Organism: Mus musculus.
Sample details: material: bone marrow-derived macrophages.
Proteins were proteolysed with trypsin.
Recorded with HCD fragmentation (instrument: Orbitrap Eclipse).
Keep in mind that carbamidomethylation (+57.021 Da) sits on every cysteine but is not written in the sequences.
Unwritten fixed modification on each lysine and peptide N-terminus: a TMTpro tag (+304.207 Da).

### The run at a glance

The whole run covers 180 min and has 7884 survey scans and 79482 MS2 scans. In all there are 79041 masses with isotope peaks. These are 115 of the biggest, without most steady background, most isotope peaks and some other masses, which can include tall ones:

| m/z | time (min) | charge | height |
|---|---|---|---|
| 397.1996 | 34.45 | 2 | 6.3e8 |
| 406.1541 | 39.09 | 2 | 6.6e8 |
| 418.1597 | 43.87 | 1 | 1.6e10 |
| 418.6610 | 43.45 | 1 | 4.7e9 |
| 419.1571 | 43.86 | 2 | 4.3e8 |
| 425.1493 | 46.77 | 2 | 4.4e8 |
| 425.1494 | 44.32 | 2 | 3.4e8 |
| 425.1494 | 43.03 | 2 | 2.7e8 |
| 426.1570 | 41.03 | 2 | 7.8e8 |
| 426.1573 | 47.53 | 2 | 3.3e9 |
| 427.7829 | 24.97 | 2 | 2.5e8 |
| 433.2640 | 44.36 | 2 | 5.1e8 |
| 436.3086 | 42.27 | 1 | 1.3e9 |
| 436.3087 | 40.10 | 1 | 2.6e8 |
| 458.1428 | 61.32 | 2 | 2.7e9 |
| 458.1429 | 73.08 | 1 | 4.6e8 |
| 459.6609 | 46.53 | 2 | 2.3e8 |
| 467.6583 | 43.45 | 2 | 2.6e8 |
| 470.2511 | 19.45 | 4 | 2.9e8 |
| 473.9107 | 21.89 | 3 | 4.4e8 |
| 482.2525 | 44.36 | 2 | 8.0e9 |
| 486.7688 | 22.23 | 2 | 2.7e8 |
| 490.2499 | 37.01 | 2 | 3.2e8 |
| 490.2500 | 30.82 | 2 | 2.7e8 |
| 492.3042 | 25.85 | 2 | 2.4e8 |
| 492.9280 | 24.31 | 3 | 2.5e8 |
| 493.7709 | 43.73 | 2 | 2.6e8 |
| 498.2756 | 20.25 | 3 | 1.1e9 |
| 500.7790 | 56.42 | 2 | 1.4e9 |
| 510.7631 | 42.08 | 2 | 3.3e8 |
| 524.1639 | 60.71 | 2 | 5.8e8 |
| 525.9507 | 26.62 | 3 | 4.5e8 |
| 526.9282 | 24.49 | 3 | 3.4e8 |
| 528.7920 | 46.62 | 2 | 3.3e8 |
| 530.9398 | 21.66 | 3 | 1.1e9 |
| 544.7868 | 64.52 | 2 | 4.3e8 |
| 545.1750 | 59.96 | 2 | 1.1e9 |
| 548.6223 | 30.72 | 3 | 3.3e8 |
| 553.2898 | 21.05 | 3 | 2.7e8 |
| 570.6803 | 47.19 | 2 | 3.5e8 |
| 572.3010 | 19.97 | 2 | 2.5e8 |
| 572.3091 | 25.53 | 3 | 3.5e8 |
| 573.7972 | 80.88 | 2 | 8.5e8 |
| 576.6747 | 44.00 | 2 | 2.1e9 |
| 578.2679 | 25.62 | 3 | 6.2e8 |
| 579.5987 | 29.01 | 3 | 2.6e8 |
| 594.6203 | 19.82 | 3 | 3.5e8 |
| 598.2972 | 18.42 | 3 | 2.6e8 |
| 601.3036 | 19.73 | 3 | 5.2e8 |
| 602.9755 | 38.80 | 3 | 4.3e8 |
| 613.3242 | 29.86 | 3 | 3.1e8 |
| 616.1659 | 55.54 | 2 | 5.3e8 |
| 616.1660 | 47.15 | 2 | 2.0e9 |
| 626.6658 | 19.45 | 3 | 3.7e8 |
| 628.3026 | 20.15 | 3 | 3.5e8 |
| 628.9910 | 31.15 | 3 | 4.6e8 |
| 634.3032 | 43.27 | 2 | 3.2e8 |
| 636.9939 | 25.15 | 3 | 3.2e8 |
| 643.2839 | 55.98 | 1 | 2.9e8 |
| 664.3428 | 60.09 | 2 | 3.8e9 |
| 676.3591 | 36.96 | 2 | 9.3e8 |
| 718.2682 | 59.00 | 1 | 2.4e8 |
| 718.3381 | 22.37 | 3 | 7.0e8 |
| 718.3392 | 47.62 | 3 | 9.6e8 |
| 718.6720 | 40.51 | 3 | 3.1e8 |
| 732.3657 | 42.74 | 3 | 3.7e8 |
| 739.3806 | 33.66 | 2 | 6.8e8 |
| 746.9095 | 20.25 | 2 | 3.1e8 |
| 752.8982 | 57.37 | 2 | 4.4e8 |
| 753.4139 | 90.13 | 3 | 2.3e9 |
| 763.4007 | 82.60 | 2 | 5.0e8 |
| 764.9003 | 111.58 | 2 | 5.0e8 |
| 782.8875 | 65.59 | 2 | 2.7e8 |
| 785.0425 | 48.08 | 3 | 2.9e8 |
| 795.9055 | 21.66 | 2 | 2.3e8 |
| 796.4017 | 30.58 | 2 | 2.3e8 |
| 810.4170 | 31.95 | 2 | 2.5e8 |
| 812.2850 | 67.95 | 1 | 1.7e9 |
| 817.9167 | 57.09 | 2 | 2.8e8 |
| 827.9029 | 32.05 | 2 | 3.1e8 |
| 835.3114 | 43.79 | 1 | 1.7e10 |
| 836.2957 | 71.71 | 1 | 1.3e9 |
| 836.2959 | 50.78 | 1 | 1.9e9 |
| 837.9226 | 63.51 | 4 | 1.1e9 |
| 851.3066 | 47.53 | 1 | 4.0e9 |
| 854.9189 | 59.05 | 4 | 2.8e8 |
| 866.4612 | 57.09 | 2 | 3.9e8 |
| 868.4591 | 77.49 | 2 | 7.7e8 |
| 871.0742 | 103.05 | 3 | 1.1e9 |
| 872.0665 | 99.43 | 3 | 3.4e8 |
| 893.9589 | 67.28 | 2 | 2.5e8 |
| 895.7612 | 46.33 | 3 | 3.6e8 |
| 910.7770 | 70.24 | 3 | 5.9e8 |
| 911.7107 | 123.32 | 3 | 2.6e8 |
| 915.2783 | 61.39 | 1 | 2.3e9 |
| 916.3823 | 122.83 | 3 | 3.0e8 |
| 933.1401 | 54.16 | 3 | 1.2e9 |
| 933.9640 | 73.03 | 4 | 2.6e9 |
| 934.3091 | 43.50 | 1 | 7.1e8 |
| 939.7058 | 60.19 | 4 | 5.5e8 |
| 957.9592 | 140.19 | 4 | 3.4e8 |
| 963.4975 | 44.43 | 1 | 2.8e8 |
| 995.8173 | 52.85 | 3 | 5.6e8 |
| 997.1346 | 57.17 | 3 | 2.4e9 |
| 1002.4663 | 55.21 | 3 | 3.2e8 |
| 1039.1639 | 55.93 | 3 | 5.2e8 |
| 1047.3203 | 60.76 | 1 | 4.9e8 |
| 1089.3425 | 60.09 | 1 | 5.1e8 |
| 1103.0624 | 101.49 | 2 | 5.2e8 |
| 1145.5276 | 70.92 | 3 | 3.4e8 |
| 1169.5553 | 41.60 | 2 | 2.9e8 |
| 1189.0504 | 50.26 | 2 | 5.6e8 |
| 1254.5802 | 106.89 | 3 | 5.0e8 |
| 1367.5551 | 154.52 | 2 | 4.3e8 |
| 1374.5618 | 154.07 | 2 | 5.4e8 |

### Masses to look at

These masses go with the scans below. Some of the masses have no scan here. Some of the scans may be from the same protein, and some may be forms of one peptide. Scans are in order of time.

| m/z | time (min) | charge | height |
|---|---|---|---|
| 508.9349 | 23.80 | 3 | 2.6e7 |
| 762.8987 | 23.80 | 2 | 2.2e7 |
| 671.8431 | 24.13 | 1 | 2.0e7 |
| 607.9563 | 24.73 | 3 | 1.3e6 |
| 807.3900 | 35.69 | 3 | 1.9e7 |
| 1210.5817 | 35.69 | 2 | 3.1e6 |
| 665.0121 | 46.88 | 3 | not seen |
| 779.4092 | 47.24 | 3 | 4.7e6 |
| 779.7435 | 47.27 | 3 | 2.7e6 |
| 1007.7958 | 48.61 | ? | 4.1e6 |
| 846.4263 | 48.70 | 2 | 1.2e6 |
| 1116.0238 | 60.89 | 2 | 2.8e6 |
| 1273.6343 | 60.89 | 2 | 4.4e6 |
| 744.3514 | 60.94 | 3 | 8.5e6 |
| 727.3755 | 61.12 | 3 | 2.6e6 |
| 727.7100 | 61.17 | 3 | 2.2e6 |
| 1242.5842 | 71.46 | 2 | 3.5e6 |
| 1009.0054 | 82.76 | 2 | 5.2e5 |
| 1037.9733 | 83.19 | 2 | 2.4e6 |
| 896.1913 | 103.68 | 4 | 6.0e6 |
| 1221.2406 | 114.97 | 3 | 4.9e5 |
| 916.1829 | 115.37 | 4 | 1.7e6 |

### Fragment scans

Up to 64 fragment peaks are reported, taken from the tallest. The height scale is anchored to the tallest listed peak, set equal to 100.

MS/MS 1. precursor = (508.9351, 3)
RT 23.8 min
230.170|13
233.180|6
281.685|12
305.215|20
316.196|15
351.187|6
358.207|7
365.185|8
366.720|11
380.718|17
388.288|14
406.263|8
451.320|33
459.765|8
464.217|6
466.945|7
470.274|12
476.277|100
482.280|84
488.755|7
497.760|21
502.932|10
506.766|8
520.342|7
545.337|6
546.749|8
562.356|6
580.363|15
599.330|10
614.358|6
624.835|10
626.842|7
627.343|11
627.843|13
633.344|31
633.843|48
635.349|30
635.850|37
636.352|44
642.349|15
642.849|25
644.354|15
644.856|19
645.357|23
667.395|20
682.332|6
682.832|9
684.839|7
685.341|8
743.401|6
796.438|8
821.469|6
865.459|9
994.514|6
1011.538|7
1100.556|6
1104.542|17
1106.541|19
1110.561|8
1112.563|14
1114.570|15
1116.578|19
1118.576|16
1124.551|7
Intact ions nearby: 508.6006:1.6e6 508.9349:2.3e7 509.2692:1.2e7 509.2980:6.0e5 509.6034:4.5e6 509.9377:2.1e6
Fragment matches: 451.320 (y1); 580.363 (y2); 667.395 (y3); 796.438 (y4); 406.263 (b1); 281.685 (b2^2); 365.185 (b3^2); 562.356 (y2-H2O); 865.459 (y5-H3PO4); 545.337 (b2-NH3); 316.196 (b3-H3PO4^2); 380.718 (b4-H3PO4^2); 464.217 (b5-H2O^2); 488.755 (b6-H3PO4^2); 476.277 (parent-H3PO4^3); 502.932 (parent-H2O^3); 305.215 (whole tag)
Rank 1: TRS[Phospho]ESEK - 99%
Protein: Histone-lysine N-methyltransferase NSD3 (Nsd3, Q6P2L6)

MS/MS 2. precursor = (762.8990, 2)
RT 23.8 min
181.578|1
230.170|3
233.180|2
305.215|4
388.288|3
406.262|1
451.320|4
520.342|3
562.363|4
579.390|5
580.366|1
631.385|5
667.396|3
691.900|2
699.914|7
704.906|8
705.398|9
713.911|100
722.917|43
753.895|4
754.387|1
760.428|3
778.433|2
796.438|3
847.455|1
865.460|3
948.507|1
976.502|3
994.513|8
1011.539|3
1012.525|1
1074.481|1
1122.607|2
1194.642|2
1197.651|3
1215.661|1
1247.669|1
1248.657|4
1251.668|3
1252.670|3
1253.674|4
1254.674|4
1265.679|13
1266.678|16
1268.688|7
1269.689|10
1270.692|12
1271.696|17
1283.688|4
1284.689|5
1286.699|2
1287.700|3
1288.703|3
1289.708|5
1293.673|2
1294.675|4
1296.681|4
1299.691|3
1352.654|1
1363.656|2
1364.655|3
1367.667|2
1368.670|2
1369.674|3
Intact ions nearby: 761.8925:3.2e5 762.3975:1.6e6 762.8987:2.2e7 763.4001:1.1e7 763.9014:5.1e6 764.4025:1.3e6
The same neutral mass as scan 1, at another charge and at about the same time. Shared peaks include scan 1's b1, y1, y2, y3 and y4.
Fragment matches: 451.320 (y1); 580.366 (y2); 667.396 (y3); 796.438 (y4); 406.262 (b1); 562.363 (b2); 1074.481 (b6); 778.433 (y4-H2O); 865.460 (y5-H3PO4); 631.385 (b3-H3PO4); 760.428 (b4-H3PO4); 847.455 (b5-H3PO4); 976.502 (b6-H3PO4); 713.911 (parent-H3PO4^2); 753.895 (parent-H2O^2); 754.387 (parent-NH3^2); 305.215 (whole tag)
Rank 1: TRS[Phospho]ESEK - 99%
Protein: Histone-lysine N-methyltransferase NSD3 (Nsd3, Q6P2L6)

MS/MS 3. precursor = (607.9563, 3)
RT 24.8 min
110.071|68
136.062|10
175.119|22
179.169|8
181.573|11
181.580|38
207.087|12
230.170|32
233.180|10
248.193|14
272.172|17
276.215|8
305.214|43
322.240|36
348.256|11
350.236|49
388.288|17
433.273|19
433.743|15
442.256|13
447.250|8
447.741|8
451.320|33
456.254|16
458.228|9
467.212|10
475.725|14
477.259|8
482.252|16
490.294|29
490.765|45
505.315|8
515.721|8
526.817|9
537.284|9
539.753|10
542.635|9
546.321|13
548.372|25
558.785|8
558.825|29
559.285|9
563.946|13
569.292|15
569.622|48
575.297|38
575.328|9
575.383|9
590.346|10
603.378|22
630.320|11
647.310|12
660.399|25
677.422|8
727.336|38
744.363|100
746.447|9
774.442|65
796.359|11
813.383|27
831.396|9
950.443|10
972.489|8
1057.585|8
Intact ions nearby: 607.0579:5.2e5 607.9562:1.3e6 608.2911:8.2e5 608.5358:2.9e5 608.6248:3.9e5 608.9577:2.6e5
Fragment matches: 647.310 (y6); 744.363 (y7); 433.273 (b1); 490.294 (b2); 603.378 (b3); 660.399 (b4); 774.442 (b5); 456.254 (b6^2); 539.753 (b7^2); 727.336 (y7-NH3); 813.383 (y8-H3PO4); 950.443 (y9-H3PO4); 475.725 (y9-H3PO4^2); 447.250 (b6-H2O^2); 447.741 (b6-NH3^2); 490.765 (b7-H3PO4^2); 575.383 (a3); 746.447 (a5); 575.297 (parent-H3PO4^3); 110.071 (imm. H); 305.214 (whole tag)
Rank 1: QGLGNHS[Phospho]PGATREN - 99%
Protein: Amyloid beta A4 precursor protein-binding family B member 1-interacting protein (Apbb1ip, Q8R5A3)

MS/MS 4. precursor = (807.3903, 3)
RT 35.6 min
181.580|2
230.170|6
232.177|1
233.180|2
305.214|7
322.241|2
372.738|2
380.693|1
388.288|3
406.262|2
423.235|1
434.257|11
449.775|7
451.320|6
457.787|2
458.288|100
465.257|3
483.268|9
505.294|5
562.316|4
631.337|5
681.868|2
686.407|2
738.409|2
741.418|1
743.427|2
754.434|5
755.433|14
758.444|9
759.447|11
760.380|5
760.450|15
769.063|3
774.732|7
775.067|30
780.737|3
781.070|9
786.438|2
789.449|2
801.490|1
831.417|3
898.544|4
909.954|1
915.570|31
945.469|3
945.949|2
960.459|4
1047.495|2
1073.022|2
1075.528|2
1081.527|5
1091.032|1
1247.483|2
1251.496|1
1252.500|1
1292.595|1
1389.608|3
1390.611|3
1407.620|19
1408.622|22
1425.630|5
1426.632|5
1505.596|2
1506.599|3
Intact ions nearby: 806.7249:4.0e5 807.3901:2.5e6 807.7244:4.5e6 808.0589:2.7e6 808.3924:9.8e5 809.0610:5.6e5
Fragment matches: 451.320 (y1); 915.570 (y6); 458.288 (y6^2); 681.868 (y11^2); 434.257 (b1); 505.294 (b2); 562.316 (b3); 1505.596 (b12); 372.738 (y4-NH3^2); 801.490 (y5-NH3); 898.544 (y6-NH3); 449.775 (y6-NH3^2); 631.337 (b4-H3PO4); 760.380 (b5-H3PO4); 831.417 (b6-H3PO4); 960.459 (b7-H3PO4); 1047.495 (b8-H3PO4); 1292.595 (b11-H3PO4); 1407.620 (b12-H3PO4); 406.262 (a1); 774.732 (parent-H3PO4^3); 465.257 (int PGPGR); 305.214 (whole tag); 1408.622 (b12-H3PO4 13C); 1506.599 (b12 13C)
Rank 1: EAGS[Phospho]EAESSSADPGPGRK - 99%
Protein: Ribosomal RNA processing protein 1 homolog A (Rrp1, P56183)

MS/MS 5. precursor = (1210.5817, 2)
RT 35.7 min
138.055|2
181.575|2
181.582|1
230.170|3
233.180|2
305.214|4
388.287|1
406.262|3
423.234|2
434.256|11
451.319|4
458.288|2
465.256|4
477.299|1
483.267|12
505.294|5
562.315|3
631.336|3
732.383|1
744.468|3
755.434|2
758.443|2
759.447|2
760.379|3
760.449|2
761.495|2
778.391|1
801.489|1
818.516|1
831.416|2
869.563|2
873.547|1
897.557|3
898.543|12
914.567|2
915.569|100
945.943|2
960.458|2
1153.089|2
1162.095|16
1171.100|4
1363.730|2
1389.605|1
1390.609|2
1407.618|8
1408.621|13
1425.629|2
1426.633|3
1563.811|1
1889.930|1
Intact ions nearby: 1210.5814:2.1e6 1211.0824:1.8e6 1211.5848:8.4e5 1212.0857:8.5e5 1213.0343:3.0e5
Fragment matches: 451.319 (y1); 761.495 (y4); 818.516 (y5); 915.569 (y6); 434.256 (b1); 505.294 (b2); 562.315 (b3); 744.468 (y4-NH3); 801.489 (y5-NH3); 898.543 (y6-NH3); 631.336 (b4-H3PO4); 760.379 (b5-H3PO4); 831.416 (b6-H3PO4); 960.458 (b7-H3PO4); 1407.618 (b12-H3PO4); 406.262 (a1); 477.299 (a2); 465.256 (int PGPGR); 305.214 (whole tag); 1408.621 (b12-H3PO4 13C)
Rank 1: EAGS[Phospho]EAESSSADPGPGRK - 45%; EAGSEAES[Phospho]SSADPGPGRK - 25%; EAGSEAESS[Phospho]SADPGPGRK - 15%; EAGSEAESSS[Phospho]ADPGPGRK - 10%
The doubt is over which residue is modified.
Protein: Ribosomal RNA processing protein 1 homolog A (Rrp1, P56183)

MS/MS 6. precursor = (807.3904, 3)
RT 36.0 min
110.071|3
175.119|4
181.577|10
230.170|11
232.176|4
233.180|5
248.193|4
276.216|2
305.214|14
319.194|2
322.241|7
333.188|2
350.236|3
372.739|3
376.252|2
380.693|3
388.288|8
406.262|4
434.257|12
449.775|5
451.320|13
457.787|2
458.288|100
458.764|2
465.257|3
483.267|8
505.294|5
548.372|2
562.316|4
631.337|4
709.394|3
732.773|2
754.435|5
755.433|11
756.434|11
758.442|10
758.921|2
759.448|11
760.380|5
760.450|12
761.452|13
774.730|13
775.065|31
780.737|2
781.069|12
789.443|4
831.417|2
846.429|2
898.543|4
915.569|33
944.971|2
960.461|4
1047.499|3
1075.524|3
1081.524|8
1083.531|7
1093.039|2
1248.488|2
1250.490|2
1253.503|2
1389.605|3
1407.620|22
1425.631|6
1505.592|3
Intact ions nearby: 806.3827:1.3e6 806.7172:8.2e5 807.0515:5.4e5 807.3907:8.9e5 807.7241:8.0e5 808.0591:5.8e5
The same precursor as scan 4 and at about the same time. The peaks in common include that scan's b1, b2, b3, b12, y1, y6 and y6^2.
Fragment matches: 451.320 (y1); 915.569 (y6); 458.288 (y6^2); 846.429 (y14^2); 434.257 (b1); 505.294 (b2); 562.316 (b3); 1505.592 (b12); 372.739 (y4-NH3^2); 898.543 (y6-NH3); 449.775 (y6-NH3^2); 944.971 (y17-H3PO4^2); 631.337 (b4-H3PO4); 760.380 (b5-H3PO4); 831.417 (b6-H3PO4); 960.461 (b7-H3PO4); 1047.499 (b8-H3PO4); 1407.620 (b12-H3PO4); 406.262 (a1); 774.730 (parent-H3PO4^3); 465.257 (int PGPGR); 305.214 (whole tag); 775.065 (parent-H3PO4^3 13C)
Rank 1: EAGS[Phospho]EAESSSADPGPGRK - 99%
Protein: Ribosomal RNA processing protein 1 homolog A (Rrp1, P56183)

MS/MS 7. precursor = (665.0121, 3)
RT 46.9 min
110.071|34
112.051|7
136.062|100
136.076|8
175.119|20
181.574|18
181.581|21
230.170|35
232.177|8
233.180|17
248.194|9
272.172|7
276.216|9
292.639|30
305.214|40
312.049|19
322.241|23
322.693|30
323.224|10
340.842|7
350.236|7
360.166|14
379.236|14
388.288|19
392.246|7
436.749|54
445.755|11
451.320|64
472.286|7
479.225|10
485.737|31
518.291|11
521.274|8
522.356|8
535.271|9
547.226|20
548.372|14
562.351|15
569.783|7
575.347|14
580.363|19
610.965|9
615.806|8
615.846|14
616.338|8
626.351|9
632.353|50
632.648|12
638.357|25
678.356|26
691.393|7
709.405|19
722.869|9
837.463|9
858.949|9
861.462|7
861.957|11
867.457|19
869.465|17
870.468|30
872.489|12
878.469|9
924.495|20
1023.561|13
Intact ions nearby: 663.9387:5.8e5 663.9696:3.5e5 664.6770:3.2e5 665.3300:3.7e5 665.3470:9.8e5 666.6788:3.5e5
Fragment matches: 451.320 (y1); 580.363 (y2); 709.405 (y3); 837.463 (y4); 924.495 (y5); 1023.561 (y6); 485.737 (b5^2); 535.271 (b6^2); 562.351 (y2-H2O); 691.393 (y3-H2O); 322.693 (b3-H3PO4^2); 379.236 (b4-H3PO4^2); 872.489 (b5-H3PO4); 436.749 (b5-H3PO4^2); 569.783 (b7-H2O^2); 722.869 (b10-H3PO4^2); 632.353 (parent-H3PO4^3); 305.214 (whole tag)
Rank 1: RNS[Phospho]LDVSQEEK - 99%
Protein: Chromodomain-helicase-DNA-binding protein 7 (Chd7, A2AJK6)

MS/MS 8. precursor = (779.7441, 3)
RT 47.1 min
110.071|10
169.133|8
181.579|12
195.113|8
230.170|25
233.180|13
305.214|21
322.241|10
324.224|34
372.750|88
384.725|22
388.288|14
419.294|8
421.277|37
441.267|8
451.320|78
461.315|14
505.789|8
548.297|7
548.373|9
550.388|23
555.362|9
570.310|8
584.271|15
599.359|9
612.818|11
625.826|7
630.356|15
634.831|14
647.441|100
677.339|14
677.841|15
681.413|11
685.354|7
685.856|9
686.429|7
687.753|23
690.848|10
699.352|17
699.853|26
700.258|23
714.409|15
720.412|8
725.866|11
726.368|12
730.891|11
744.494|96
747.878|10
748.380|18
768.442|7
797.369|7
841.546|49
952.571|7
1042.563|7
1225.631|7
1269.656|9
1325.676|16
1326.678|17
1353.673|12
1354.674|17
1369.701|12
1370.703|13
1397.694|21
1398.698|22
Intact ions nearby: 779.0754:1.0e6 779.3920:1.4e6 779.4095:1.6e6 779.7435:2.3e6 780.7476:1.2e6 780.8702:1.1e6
Fragment matches: 451.320 (y1); 550.388 (y2); 647.441 (y3); 324.224 (y3^2); 744.494 (y4); 372.750 (y4^2); 841.546 (y5); 421.277 (y5^2); 461.315 (b1); 952.571 (y6-H2O); 681.413 (b3-H2O); 768.442 (b4-H3PO4); 384.725 (b4-H3PO4^2); 441.267 (b5-H3PO4^2); 505.789 (b6-H3PO4^2); 570.310 (b7-H3PO4^2); 634.831 (b8-H3PO4^2); 1397.694 (b9-H3PO4); 699.352 (b9-H3PO4^2); 747.878 (b10-H3PO4^2); 195.113 (int PP); 110.071 (imm. H); 305.214 (whole tag); 699.853 (b9-H3PO4^2 13C); 748.380 (b10-H3PO4^2 13C); 1398.698 (b9-H3PO4 13C)
Rank 1: RHTS[Phospho]LEEEEPPPVK via the M+1 peak - 70%; RHT[Phospho]SLEEEEPPPVK via the M+1 peak - 30%
The doubt is over which residue is modified.
Protein: Histone-lysine N-methyltransferase NSD3 (Nsd3, Q6P2L6)

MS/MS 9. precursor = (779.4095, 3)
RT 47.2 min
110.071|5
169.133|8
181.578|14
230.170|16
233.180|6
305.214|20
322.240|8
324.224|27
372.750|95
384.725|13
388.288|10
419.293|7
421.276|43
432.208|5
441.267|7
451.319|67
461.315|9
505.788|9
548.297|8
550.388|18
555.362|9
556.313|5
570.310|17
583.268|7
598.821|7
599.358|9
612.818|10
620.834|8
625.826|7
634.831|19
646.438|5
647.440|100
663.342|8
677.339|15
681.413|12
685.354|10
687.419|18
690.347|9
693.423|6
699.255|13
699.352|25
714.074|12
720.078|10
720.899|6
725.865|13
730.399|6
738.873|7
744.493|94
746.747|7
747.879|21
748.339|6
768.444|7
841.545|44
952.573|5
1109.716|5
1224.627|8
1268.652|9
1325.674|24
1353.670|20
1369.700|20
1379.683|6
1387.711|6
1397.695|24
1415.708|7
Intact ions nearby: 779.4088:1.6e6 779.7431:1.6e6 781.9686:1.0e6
Fragment matches: 451.319 (y1); 550.388 (y2); 647.440 (y3); 324.224 (y3^2); 744.493 (y4); 372.750 (y4^2); 841.545 (y5); 421.276 (y5^2); 461.315 (b1); 748.339 (b9^2); 952.573 (y6-H2O); 681.413 (b3-H2O); 768.444 (b4-H3PO4); 384.725 (b4-H3PO4^2); 441.267 (b5-H3PO4^2); 505.788 (b6-H3PO4^2); 570.310 (b7-H3PO4^2); 1268.652 (b8-H3PO4); 634.831 (b8-H3PO4^2); 1397.695 (b9-H3PO4); 699.352 (b9-H3PO4^2); 747.879 (b10-H3PO4^2); 746.747 (parent-H3PO4^3); 110.071 (imm. H); 305.214 (whole tag)
Rank 1: RHTS[Phospho]LEEEEPPPVK - 60%; RHT[Phospho]SLEEEEPPPVK - 35%
The doubt is over which residue is modified.
Protein: Histone-lysine N-methyltransferase NSD3 (Nsd3, Q6P2L6)

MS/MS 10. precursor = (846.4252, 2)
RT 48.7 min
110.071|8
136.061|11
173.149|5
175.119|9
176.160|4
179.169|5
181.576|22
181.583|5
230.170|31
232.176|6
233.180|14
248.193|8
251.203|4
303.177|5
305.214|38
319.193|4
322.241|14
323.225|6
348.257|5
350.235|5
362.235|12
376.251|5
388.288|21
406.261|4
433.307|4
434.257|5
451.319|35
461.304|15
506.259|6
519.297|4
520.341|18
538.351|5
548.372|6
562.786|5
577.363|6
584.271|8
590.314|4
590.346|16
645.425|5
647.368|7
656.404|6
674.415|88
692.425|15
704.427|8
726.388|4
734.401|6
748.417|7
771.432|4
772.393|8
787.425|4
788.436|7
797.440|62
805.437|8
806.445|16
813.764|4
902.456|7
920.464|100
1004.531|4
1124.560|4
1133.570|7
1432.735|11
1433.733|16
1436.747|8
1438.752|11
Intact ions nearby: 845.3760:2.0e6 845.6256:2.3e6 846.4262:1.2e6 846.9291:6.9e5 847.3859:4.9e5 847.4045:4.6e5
Fragment matches: 451.319 (y1); 772.393 (y4); 362.235 (b1); 461.304 (b2); 590.346 (b3); 647.368 (b4); 734.401 (b5); 805.437 (b6); 920.464 (b7); 520.341 (y2-H3PO4); 577.363 (y3-H3PO4); 674.415 (y4-H3PO4); 1004.531 (y8-H3PO4); 1133.570 (y9-H3PO4); 787.425 (b6-H2O); 902.456 (b7-H2O); 433.307 (a2); 797.440 (parent-H3PO4^2); 305.214 (whole tag)
Rank 1: GVEGSADPGS[Phospho]K - 99%
Protein: Chromodomain-helicase-DNA-binding protein 7 (Chd7, A2AJK6)

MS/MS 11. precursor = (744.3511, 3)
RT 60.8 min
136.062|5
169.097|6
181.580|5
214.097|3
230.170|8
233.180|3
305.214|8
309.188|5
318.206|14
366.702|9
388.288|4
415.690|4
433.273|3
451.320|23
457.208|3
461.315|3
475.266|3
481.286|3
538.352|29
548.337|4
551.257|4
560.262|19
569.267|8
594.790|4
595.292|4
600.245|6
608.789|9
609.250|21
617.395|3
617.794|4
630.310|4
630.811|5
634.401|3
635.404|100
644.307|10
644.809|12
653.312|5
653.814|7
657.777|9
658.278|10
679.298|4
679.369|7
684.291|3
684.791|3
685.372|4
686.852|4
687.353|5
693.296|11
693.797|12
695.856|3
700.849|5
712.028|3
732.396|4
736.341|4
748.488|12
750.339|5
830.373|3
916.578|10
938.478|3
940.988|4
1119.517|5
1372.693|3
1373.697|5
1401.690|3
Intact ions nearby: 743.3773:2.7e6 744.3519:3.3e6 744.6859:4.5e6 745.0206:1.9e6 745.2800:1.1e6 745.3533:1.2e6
Fragment matches: 451.320 (y1); 538.352 (y2); 635.404 (y3); 318.206 (y3^2); 748.488 (y4); 916.578 (y6); 461.315 (b1); 830.373 (b4); 415.690 (b4^2); 617.395 (y3-H2O); 750.339 (y11-NH3^2); 309.188 (b3-H3PO4^2); 732.396 (b4-H3PO4); 366.702 (b4-H3PO4^2); 457.208 (b5-H3PO4^2); 609.250 (b8-H3PO4^2); 657.777 (b9-H3PO4^2); 693.296 (b10-H3PO4^2); 687.353 (a3); 169.097 (int PA); 305.214 (whole tag); 658.278 (b9-H3PO4^2 13C); 693.797 (b10-H3PO4^2 13C)
Rank 1: RSS[Phospho]DT[Phospho]CGSPALPSK - 30%; RSS[Phospho]DTCGS[Phospho]PALPSK - 30%; RS[Phospho]SDT[Phospho]CGSPALPSK - 20%; RS[Phospho]SDTCGS[Phospho]PALPSK - 15%
The doubt is over which residue is modified.
Protein: Amyloid beta A4 precursor protein-binding family B member 1-interacting protein (Apbb1ip, Q8R5A3)

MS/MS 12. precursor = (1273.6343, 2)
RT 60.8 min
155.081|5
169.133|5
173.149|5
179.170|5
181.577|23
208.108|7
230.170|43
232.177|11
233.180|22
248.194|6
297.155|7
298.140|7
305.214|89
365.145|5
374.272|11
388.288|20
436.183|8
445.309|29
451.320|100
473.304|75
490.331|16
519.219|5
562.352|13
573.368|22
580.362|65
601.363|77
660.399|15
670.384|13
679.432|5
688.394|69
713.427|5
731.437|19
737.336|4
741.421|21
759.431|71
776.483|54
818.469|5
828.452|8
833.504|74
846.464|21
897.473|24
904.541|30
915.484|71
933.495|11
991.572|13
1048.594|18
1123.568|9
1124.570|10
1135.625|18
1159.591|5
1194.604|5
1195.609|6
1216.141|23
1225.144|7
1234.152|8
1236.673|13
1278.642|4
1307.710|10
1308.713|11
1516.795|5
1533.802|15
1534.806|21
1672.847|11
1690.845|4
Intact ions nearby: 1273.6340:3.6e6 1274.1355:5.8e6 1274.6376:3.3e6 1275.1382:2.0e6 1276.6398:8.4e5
Fragment matches: 451.320 (y1); 580.362 (y2); 679.432 (y3); 776.483 (y4); 833.504 (y5); 904.541 (y6); 991.572 (y7); 1048.594 (y8); 1135.625 (y9); 1236.673 (y10); 1307.710 (y11); 1533.802 (y13); 473.304 (b2); 601.363 (b3); 688.394 (b4); 759.431 (b5); 846.464 (b6); 562.352 (y2-H2O); 670.384 (b4-H2O); 741.421 (b5-H2O); 828.452 (b6-H2O); 915.484 (b7-H3PO4); 374.272 (a1); 445.309 (a2); 573.368 (a3); 660.399 (a4); 731.437 (a5); 818.469 (a6); 155.081 (int GP); 298.140 (int PEA); 305.214 (whole tag); 1308.713 (y11 13C); 1534.806 (y13 13C)
Rank 1: PAQSASS[Phospho]PEATSGSAGPVEK - 98%
Protein: Histone-lysine N-methyltransferase NSD3 (Nsd3, Q6P2L6)

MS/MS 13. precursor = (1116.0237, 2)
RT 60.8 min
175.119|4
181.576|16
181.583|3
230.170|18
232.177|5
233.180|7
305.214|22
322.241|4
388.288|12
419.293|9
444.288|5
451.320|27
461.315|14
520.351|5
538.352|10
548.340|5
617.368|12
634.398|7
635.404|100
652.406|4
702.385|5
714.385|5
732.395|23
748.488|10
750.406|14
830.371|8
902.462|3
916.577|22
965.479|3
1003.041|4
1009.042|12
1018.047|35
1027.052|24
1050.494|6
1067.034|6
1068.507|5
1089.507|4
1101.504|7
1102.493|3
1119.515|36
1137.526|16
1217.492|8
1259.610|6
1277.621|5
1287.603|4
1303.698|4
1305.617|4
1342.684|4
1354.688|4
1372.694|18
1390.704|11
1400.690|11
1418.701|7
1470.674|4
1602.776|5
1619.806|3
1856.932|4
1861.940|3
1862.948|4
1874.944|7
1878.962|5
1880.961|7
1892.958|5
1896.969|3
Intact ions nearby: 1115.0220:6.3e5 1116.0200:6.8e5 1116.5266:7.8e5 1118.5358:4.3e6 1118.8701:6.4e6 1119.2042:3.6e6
Fragment matches: 451.320 (y1); 538.352 (y2); 635.404 (y3); 748.488 (y4); 916.577 (y6); 461.315 (b1); 830.371 (b4); 1303.698 (y10-H3PO4); 617.368 (b3-H3PO4); 732.395 (b4-H3PO4); 1050.494 (b7-H3PO4); 1217.492 (b8-H3PO4); 520.351 (a2); 1067.034 (parent-H3PO4^2); 305.214 (whole tag)
Rank 1: RSS[Phospho]DTCGS[Phospho]PALPSK - 80%; RS[Phospho]SDTCGS[Phospho]PALPSK - 15%
The doubt is over which residue is modified.
Protein: Amyloid beta A4 precursor protein-binding family B member 1-interacting protein (Apbb1ip, Q8R5A3)

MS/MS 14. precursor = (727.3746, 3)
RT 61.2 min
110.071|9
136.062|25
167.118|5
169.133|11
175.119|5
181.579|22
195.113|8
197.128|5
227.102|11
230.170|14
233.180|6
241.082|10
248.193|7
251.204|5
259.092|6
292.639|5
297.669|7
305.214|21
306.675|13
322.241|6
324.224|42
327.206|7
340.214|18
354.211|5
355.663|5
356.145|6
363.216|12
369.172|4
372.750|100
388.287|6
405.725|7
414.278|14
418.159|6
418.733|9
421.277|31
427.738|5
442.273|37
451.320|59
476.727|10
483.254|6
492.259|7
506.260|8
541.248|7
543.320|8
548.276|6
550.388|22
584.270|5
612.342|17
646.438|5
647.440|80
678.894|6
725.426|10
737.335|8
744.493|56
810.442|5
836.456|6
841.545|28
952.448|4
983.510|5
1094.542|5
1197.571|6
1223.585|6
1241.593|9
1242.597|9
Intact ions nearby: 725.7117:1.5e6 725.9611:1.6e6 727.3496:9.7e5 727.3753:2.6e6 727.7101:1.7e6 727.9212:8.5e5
Fragment matches: 451.320 (y1); 550.388 (y2); 647.440 (y3); 324.224 (y3^2); 744.493 (y4); 372.750 (y4^2); 841.545 (y5); 421.277 (y5^2); 442.273 (b1); 543.320 (b2); 355.663 (b3^2); 952.448 (b5); 476.727 (b5^2); 541.248 (b6^2); 612.342 (b3-H3PO4); 306.675 (b3-H3PO4^2); 725.426 (b4-H3PO4); 363.216 (b4-H3PO4^2); 427.738 (b5-H3PO4^2); 983.510 (b6-H3PO4); 492.259 (b6-H3PO4^2); 1241.593 (b8-H3PO4); 414.278 (a1); 167.118 (int PP-CO); 169.133 (int PV-CO); 195.113 (int PP); 197.128 (int PV); 227.102 (int EP); 241.082 (int EE-H2O); 259.092 (int EE); 356.145 (int EEP); 110.071 (imm. H); 305.214 (whole tag); 1242.597 (b8-H3PO4 13C)
Rank 1: HTS[Phospho]LEEEEPPPVK - 98%
Protein: Histone-lysine N-methyltransferase NSD3 (Nsd3, Q6P2L6)

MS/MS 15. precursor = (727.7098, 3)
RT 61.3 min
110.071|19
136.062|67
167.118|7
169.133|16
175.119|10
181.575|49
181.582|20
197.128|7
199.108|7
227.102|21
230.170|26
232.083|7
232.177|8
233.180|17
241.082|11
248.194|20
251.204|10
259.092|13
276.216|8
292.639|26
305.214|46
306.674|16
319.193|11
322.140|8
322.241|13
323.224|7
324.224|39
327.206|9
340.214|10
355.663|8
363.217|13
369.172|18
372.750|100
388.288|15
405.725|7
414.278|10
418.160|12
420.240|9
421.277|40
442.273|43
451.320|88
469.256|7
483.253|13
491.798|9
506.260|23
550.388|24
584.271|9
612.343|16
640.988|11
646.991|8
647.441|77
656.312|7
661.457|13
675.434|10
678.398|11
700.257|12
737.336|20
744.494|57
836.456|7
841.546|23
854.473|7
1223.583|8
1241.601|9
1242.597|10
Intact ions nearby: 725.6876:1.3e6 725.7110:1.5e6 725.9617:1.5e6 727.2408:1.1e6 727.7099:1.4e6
Fragment matches: 451.320 (y1); 550.388 (y2); 647.441 (y3); 324.224 (y3^2); 744.494 (y4); 372.750 (y4^2); 841.546 (y5); 421.277 (y5^2); 442.273 (b1); 355.663 (b3^2); 612.343 (b3-H3PO4); 306.674 (b3-H3PO4^2); 363.217 (b4-H3PO4^2); 854.473 (b5-H3PO4); 1241.601 (b8-H3PO4); 414.278 (a1); 169.133 (int PV-CO); 197.128 (int PV); 199.108 (int EP-CO); 227.102 (int EP); 241.082 (int EE-H2O); 259.092 (int EE); 110.071 (imm. H); 305.214 (whole tag); 1242.597 (b8-H3PO4 13C)
Rank 1: HTS[Phospho]LEEEEPPPVK via the M+1 peak - 75%; HT[Phospho]SLEEEEPPPVK via the M+1 peak - 20%
The doubt is over which residue is modified.
Protein: Histone-lysine N-methyltransferase NSD3 (Nsd3, Q6P2L6)

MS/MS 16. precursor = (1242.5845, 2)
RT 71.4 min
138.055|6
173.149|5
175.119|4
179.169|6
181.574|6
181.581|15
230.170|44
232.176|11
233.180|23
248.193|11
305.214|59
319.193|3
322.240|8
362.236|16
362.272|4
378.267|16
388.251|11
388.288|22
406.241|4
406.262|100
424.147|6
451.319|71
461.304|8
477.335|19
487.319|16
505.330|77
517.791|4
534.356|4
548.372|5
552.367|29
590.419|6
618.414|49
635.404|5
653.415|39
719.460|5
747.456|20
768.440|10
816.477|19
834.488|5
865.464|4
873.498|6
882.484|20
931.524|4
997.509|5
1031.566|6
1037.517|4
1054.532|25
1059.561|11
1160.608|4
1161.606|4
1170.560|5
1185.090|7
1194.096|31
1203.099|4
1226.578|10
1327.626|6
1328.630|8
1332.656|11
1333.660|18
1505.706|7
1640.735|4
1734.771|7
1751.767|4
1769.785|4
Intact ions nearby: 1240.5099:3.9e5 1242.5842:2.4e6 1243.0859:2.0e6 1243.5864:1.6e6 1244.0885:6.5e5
Fragment matches: 451.319 (y1); 552.367 (y2); 653.415 (y3); 768.440 (y4); 882.484 (y5); 997.509 (y6); 1054.532 (y7); 1226.578 (y9); 1327.626 (y10); 406.262 (b1); 505.330 (b2); 618.414 (b3); 747.456 (b4); 534.356 (y2-H2O); 635.404 (y3-H2O); 865.464 (y5-NH3); 487.319 (b2-H2O); 816.477 (b5-H3PO4); 873.498 (b6-H3PO4); 1059.561 (b8-H3PO4); 1160.608 (b9-H3PO4); 1332.656 (b11-H3PO4); 378.267 (a1); 477.335 (a2); 590.419 (a3); 719.460 (a4); 305.214 (whole tag); 1161.606 (b9-H3PO4 13C); 1328.630 (y10 13C); 1333.660 (b11-H3PO4 13C)
Rank 1: TVLES[Phospho]GGETGDGDNDTTK - 95%
Protein: H/ACA ribonucleoprotein complex subunit DKC1 (Dkc1, Q9ESX5)

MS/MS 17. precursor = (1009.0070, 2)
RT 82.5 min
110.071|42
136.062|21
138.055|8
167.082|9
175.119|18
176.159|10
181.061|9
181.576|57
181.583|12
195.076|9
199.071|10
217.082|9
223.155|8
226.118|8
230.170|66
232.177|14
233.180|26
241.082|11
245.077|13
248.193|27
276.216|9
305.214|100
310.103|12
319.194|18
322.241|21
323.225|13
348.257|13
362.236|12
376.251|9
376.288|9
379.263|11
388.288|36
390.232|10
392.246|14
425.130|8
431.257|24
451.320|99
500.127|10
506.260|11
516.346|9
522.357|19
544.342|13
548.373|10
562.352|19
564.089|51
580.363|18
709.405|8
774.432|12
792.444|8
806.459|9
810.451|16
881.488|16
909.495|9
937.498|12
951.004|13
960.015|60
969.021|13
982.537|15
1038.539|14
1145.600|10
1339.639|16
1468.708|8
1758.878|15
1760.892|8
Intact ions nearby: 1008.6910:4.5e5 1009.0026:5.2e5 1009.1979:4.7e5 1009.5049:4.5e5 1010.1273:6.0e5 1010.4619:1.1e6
Fragment matches: 451.320 (y1); 580.363 (y2); 709.405 (y3); 810.451 (y4); 881.488 (y5); 982.537 (y6); 1145.600 (y7); 362.236 (b1); 562.352 (y2-H2O); 792.444 (y4-H2O); 431.257 (b2-H3PO4); 544.342 (b3-H3PO4); 774.432 (b5-H3PO4); 937.498 (b6-H3PO4); 1038.539 (b7-H3PO4); 1468.708 (b11-H3PO4); 960.015 (parent-H3PO4^2); 305.214 (whole tag)
Rank 1: GS[Phospho]ITEYTATEEK - 90%; GSIT[Phospho]EYTATEEK - 10%
The doubt is over which residue is modified.
Protein: BCL2/adenovirus E1B 19 kDa protein-interacting protein 2 (Bnip2, O54940)

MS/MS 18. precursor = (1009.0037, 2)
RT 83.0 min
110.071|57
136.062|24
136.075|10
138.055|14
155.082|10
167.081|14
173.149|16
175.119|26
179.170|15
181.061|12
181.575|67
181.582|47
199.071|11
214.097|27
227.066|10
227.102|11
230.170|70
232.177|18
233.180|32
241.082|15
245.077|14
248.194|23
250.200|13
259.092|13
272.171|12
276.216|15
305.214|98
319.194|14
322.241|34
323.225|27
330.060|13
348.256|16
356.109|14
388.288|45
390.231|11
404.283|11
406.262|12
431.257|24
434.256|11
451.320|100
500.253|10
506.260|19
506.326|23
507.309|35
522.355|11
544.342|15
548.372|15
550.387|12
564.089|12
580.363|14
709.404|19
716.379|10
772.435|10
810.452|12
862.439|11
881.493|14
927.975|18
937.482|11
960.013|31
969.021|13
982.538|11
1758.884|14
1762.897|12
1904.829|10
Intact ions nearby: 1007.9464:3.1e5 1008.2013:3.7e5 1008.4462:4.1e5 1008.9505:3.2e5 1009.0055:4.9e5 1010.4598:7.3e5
Same precursor as scan 17 and at about the same time. The peaks in common include scan 17's y1, y2, y3, y4, y5 and y6.
Fragment matches: 451.320 (y1); 580.363 (y2); 709.404 (y3); 810.452 (y4); 881.493 (y5); 982.538 (y6); 431.257 (b2-H3PO4); 544.342 (b3-H3PO4); 960.013 (parent-H3PO4^2); 136.075 (imm. Y); 305.214 (whole tag)
Rank 1: GS[Phospho]ITEYTATEEK - 95%
Protein: BCL2/adenovirus E1B 19 kDa protein-interacting protein 2 (Bnip2, O54940)

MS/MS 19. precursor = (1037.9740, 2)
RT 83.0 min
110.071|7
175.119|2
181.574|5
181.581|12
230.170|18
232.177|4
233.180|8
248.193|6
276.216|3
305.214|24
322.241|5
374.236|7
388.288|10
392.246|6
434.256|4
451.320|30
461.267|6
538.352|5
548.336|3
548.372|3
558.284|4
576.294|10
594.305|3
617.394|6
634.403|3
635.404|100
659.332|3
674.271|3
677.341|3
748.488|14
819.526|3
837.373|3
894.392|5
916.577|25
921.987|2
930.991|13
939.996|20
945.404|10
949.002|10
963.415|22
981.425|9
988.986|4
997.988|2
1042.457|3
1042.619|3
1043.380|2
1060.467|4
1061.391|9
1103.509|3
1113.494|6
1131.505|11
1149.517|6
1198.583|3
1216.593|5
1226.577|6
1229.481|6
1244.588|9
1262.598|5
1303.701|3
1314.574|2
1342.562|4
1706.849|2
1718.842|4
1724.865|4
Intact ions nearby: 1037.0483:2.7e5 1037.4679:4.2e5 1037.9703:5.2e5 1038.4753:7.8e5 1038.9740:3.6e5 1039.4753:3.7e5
Fragment matches: 451.320 (y1); 538.352 (y2); 635.404 (y3); 748.488 (y4); 819.526 (y5); 916.577 (y6); 392.246 (b1); 674.271 (b3); 617.394 (y3-H2O); 1042.619 (y8-H3PO4); 1303.701 (y10-H3PO4); 461.267 (b2-H3PO4); 576.294 (b3-H3PO4); 677.341 (b4-H3PO4); 837.373 (b5-H3PO4); 894.392 (b6-H3PO4); 1061.391 (b7-H3PO4); 1229.481 (b9-H3PO4); 1342.562 (b10-H3PO4); 988.986 (parent-H3PO4^2); 305.214 (whole tag)
Rank 1: SS[Phospho]DTCGS[Phospho]PALPSK - 85%; S[Phospho]SDTCGS[Phospho]PALPSK - 10%
The doubt is over which residue is modified.
Protein: Amyloid beta A4 precursor protein-binding family B member 1-interacting protein (Apbb1ip, Q8R5A3)

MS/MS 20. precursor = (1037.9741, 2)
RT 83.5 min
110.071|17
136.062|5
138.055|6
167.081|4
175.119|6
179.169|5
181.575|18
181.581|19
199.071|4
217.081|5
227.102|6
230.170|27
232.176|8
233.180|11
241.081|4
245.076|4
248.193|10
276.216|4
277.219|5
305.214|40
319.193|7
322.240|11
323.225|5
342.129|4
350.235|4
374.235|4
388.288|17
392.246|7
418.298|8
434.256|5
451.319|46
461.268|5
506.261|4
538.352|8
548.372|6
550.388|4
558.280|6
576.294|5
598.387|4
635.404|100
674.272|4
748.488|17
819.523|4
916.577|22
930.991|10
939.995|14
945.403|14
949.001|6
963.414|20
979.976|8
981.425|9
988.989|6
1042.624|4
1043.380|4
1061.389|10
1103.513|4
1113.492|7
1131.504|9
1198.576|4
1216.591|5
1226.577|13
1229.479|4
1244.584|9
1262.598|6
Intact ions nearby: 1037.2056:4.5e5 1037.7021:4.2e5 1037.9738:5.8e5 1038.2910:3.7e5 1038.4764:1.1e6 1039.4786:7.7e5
The same precursor as scan 19 and at about the same time. Shared peaks include scan 19's b1, b3, y1, y2, y3, y4, y5 and y6.
Fragment matches: 451.319 (y1); 538.352 (y2); 635.404 (y3); 748.488 (y4); 819.523 (y5); 916.577 (y6); 392.246 (b1); 674.272 (b3); 1042.624 (y8-H3PO4); 461.268 (b2-H3PO4); 576.294 (b3-H3PO4); 1061.389 (b7-H3PO4); 1229.479 (b9-H3PO4); 988.989 (parent-H3PO4^2); 305.214 (whole tag)
Rank 1: SS[Phospho]DTCGS[Phospho]PALPSK - 85%; S[Phospho]SDTCGS[Phospho]PALPSK - 10%; SS[Phospho]DT[Phospho]CGSPALPSK - 5%
The doubt is over which residue is modified.
Protein: Amyloid beta A4 precursor protein-binding family B member 1-interacting protein (Apbb1ip, Q8R5A3)

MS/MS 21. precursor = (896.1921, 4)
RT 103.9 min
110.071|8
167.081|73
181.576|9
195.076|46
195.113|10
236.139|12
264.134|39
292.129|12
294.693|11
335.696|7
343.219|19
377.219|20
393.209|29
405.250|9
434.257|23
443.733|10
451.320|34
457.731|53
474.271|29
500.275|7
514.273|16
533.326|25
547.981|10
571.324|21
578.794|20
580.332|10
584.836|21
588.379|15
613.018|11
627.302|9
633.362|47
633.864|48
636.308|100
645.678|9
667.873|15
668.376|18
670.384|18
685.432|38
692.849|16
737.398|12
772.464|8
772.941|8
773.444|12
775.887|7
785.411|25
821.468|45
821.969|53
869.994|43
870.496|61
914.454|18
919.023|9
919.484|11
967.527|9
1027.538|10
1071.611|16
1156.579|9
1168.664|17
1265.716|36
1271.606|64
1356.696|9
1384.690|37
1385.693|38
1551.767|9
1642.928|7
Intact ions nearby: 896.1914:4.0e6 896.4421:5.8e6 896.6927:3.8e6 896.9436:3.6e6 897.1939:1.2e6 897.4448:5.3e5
Fragment matches: 451.320 (y1); 588.379 (y2); 294.693 (y2^2); 685.432 (y3); 343.219 (y3^2); 772.464 (y4); 1071.611 (y7); 1168.664 (y8); 584.836 (y8^2); 1265.716 (y9); 633.362 (y9^2); 434.257 (b1); 533.326 (b2); 670.384 (b3); 335.696 (b3^2); 785.411 (b4); 393.209 (b4^2); 914.454 (b5); 457.731 (b5^2); 1027.538 (b6); 514.273 (b6^2); 1156.579 (b7); 578.794 (b7^2); 1271.606 (b8); 636.308 (b8^2); 1384.690 (b9); 692.849 (b9^2); 667.873 (y10-H3PO4^2); 772.941 (y12-H3PO4^2); 821.468 (y13-H3PO4^2); 869.994 (y14-H3PO4^2); 627.302 (b8-H2O^2); 775.887 (b11-H3PO4^2); 1356.696 (a9); 195.113 (int PP); 405.250 (int PPPL); 110.071 (imm. H); 633.864 (y9^2 13C); 668.376 (y10-H3PO4^2 13C); 773.444 (y12-H3PO4^2 13C); 821.969 (y13-H3PO4^2 13C); 870.496 (y14-H3PO4^2 13C); 1385.693 (b9 13C)
Rank 1: EVHDELEDLPS[Phospho]PPPPLS[Phospho]PPPTTSPHK - 99%
Protein: Gephyrin (Gphn, Q8BUV3)

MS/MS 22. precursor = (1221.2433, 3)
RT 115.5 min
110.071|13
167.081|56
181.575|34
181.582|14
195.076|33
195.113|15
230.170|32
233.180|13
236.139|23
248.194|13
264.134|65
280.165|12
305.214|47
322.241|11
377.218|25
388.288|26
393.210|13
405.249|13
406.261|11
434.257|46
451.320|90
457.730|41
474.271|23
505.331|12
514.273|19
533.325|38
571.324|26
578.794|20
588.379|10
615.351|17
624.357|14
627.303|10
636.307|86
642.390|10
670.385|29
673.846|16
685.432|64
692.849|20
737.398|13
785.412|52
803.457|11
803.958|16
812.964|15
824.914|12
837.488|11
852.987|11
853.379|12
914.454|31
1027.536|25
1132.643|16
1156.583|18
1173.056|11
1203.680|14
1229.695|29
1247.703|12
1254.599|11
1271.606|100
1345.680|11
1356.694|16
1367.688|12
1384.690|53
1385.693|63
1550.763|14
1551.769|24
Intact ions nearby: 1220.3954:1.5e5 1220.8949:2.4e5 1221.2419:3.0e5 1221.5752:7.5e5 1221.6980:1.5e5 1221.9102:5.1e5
Against scan 21, the neutral mass is about 79.97 Da heavier. Shared peaks include that scan's b7^2, b8, b8^2, b9, b9^2, y1, y2 and y3. Shifted by that mass: scan 21's y9 to 1345.680.
Fragment matches: 451.320 (y1); 588.379 (y2); 685.432 (y3); 1345.680 (y9); 434.257 (b1); 533.325 (b2); 670.385 (b3); 785.412 (b4); 393.210 (b4^2); 914.454 (b5); 457.730 (b5^2); 1027.536 (b6); 514.273 (b6^2); 1156.583 (b7); 578.794 (b7^2); 1271.606 (b8); 636.307 (b8^2); 1384.690 (b9); 692.849 (b9^2); 1247.703 (y9-H3PO4); 624.357 (y9-H3PO4^2); 627.303 (b8-H2O^2); 1550.763 (b11-H3PO4); 406.261 (a1); 505.331 (a2); 642.390 (a3); 1356.694 (a9); 195.113 (int PP); 405.249 (int PPPL); 110.071 (imm. H); 305.214 (whole tag); 1385.693 (b9 13C); 1551.769 (b11-H3PO4 13C)
Rank 1: EVHDELEDLPS[Phospho]PPPPLS[Phospho]PPPTTS[Phospho]PHK - 85%; EVHDELEDLPS[Phospho]PPPPLS[Phospho]PPPTT[Phospho]SPHK - 5%; EVHDELEDLPS[Phospho]PPPPLS[Phospho]PPPT[Phospho]TSPHK - 5%
The doubt is over which residue is modified.
Protein: Gephyrin (Gphn, Q8BUV3)

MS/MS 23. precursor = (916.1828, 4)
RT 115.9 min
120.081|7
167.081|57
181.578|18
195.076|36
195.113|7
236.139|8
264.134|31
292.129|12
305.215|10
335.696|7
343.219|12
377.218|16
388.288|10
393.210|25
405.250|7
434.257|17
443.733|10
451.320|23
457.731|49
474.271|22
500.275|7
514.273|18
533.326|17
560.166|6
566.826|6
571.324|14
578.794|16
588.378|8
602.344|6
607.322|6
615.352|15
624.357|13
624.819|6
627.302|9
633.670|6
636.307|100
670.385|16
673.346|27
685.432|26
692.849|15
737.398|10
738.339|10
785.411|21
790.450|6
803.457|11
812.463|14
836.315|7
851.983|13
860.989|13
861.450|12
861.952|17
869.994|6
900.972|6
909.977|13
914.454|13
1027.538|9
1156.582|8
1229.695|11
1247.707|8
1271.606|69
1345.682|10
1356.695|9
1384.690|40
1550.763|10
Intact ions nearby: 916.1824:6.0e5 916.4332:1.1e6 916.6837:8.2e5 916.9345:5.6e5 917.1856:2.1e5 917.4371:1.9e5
Same neutral mass as scan 22, in a different charge state and at about the same time. The peaks in common include that scan's b8, b8^2, b9, b9^2, y1, y2, y3 and y9.
Fragment matches: 451.320 (y1); 588.378 (y2); 685.432 (y3); 343.219 (y3^2); 624.819 (y8^2); 1345.682 (y9); 673.346 (y9^2); 434.257 (b1); 533.326 (b2); 670.385 (b3); 335.696 (b3^2); 785.411 (b4); 393.210 (b4^2); 914.454 (b5); 457.731 (b5^2); 1027.538 (b6); 514.273 (b6^2); 1156.582 (b7); 578.794 (b7^2); 1271.606 (b8); 636.307 (b8^2); 1384.690 (b9); 692.849 (b9^2); 1247.707 (y9-H3PO4); 624.357 (y9-H3PO4^2); 861.450 (y13-H3PO4^2); 909.977 (y14-H3PO4^2); 627.302 (b8-H2O^2); 1550.763 (b11-H3PO4); 1356.695 (a9); 195.113 (int PP); 405.250 (int PPPL); 305.215 (whole tag); 861.952 (y13-H3PO4^2 13C)
Rank 1: EVHDELEDLPS[Phospho]PPPPLS[Phospho]PPPTTS[Phospho]PHK - 65%; EVHDELEDLPS[Phospho]PPPPLS[Phospho]PPPT[Phospho]TSPHK - 15%; EVHDELEDLPS[Phospho]PPPPLS[Phospho]PPPTT[Phospho]SPHK - 15%
The doubt is over which residue is modified.
Protein: Gephyrin (Gphn, Q8BUV3)

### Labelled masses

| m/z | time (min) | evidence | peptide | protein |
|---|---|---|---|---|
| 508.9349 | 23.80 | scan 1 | TRS[Phospho]ESEK | Nsd3 |
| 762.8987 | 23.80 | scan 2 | TRS[Phospho]ESEK | Nsd3 |
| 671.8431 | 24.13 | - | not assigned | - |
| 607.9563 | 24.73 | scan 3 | QGLGNHS[Phospho]PGATREN | Apbb1ip |
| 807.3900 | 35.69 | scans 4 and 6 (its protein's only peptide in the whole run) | EAGS[Phospho]EAESSSADPGPGRK | Rrp1 (rests on one peptide) |
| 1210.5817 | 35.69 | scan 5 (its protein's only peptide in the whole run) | EAGS[Phospho]EAESSSADPGPGRK (site uncertain) | Rrp1 (rests on one peptide) |
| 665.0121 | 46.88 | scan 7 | RNS[Phospho]LDVSQEEK | Chd7 |
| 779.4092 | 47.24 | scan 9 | RHTS[Phospho]LEEEEPPPVK (site uncertain) | Nsd3 |
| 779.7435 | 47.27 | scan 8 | RHTS[Phospho]LEEEEPPPVK via the M+1 peak (site uncertain) | Nsd3 |
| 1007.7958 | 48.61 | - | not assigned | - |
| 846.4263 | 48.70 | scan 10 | GVEGSADPGS[Phospho]K | Chd7 |
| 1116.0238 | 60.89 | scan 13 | RSS[Phospho]DTCGS[Phospho]PALPSK (site uncertain) | Apbb1ip |
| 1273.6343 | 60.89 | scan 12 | PAQSASS[Phospho]PEATSGSAGPVEK | Nsd3 |
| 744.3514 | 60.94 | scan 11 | RSS[Phospho]DT[Phospho]CGSPALPSK (site uncertain) | Apbb1ip |
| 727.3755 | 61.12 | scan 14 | HTS[Phospho]LEEEEPPPVK | Nsd3 |
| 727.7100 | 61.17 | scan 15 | HTS[Phospho]LEEEEPPPVK via the M+1 peak (site uncertain) | Nsd3 |
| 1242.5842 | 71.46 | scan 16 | TVLES[Phospho]GGETGDGDNDTTK | Dkc1 |
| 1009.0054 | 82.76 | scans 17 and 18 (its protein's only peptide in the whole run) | GS[Phospho]ITEYTATEEK | Bnip2 (rests on one peptide) |
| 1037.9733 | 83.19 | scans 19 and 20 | SS[Phospho]DTCGS[Phospho]PALPSK (site uncertain) | Apbb1ip |
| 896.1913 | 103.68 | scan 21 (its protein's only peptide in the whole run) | EVHDELEDLPS[Phospho]PPPPLS[Phospho]PPPTTSPHK | Gphn (rests on one peptide) |
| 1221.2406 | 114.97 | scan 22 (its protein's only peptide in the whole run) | EVHDELEDLPS[Phospho]PPPPLS[Phospho]PPPTTS[Phospho]PHK (site uncertain) | Gphn (rests on one peptide) |
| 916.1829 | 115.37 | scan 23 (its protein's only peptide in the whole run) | EVHDELEDLPS[Phospho]PPPPLS[Phospho]PPPTTS[Phospho]PHK (site uncertain) | Gphn (rests on one peptide) |

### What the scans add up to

- Scans 1, 2, 8, 9, 12, 14 and 15: 4 peptides of Histone-lysine N-methyltransferase NSD3 (Nsd3, Q6P2L6). These scans cover residues 454-467, 555-574 and 583-589 of its 1439 residues.
- Scans 3, 11, 13, 19 and 20: 3 peptides of Amyloid beta A4 precursor protein-binding family B member 1-interacting protein (Apbb1ip, Q8R5A3). These scans cover residues 501-514 and 530-543 of its 670 residues.
- Scans 7 and 10: 2 peptides of Chromodomain-helicase-DNA-binding protein 7 (Chd7, A2AJK6). These scans cover residues 624-634 and 2209-2219 of its 2986 residues.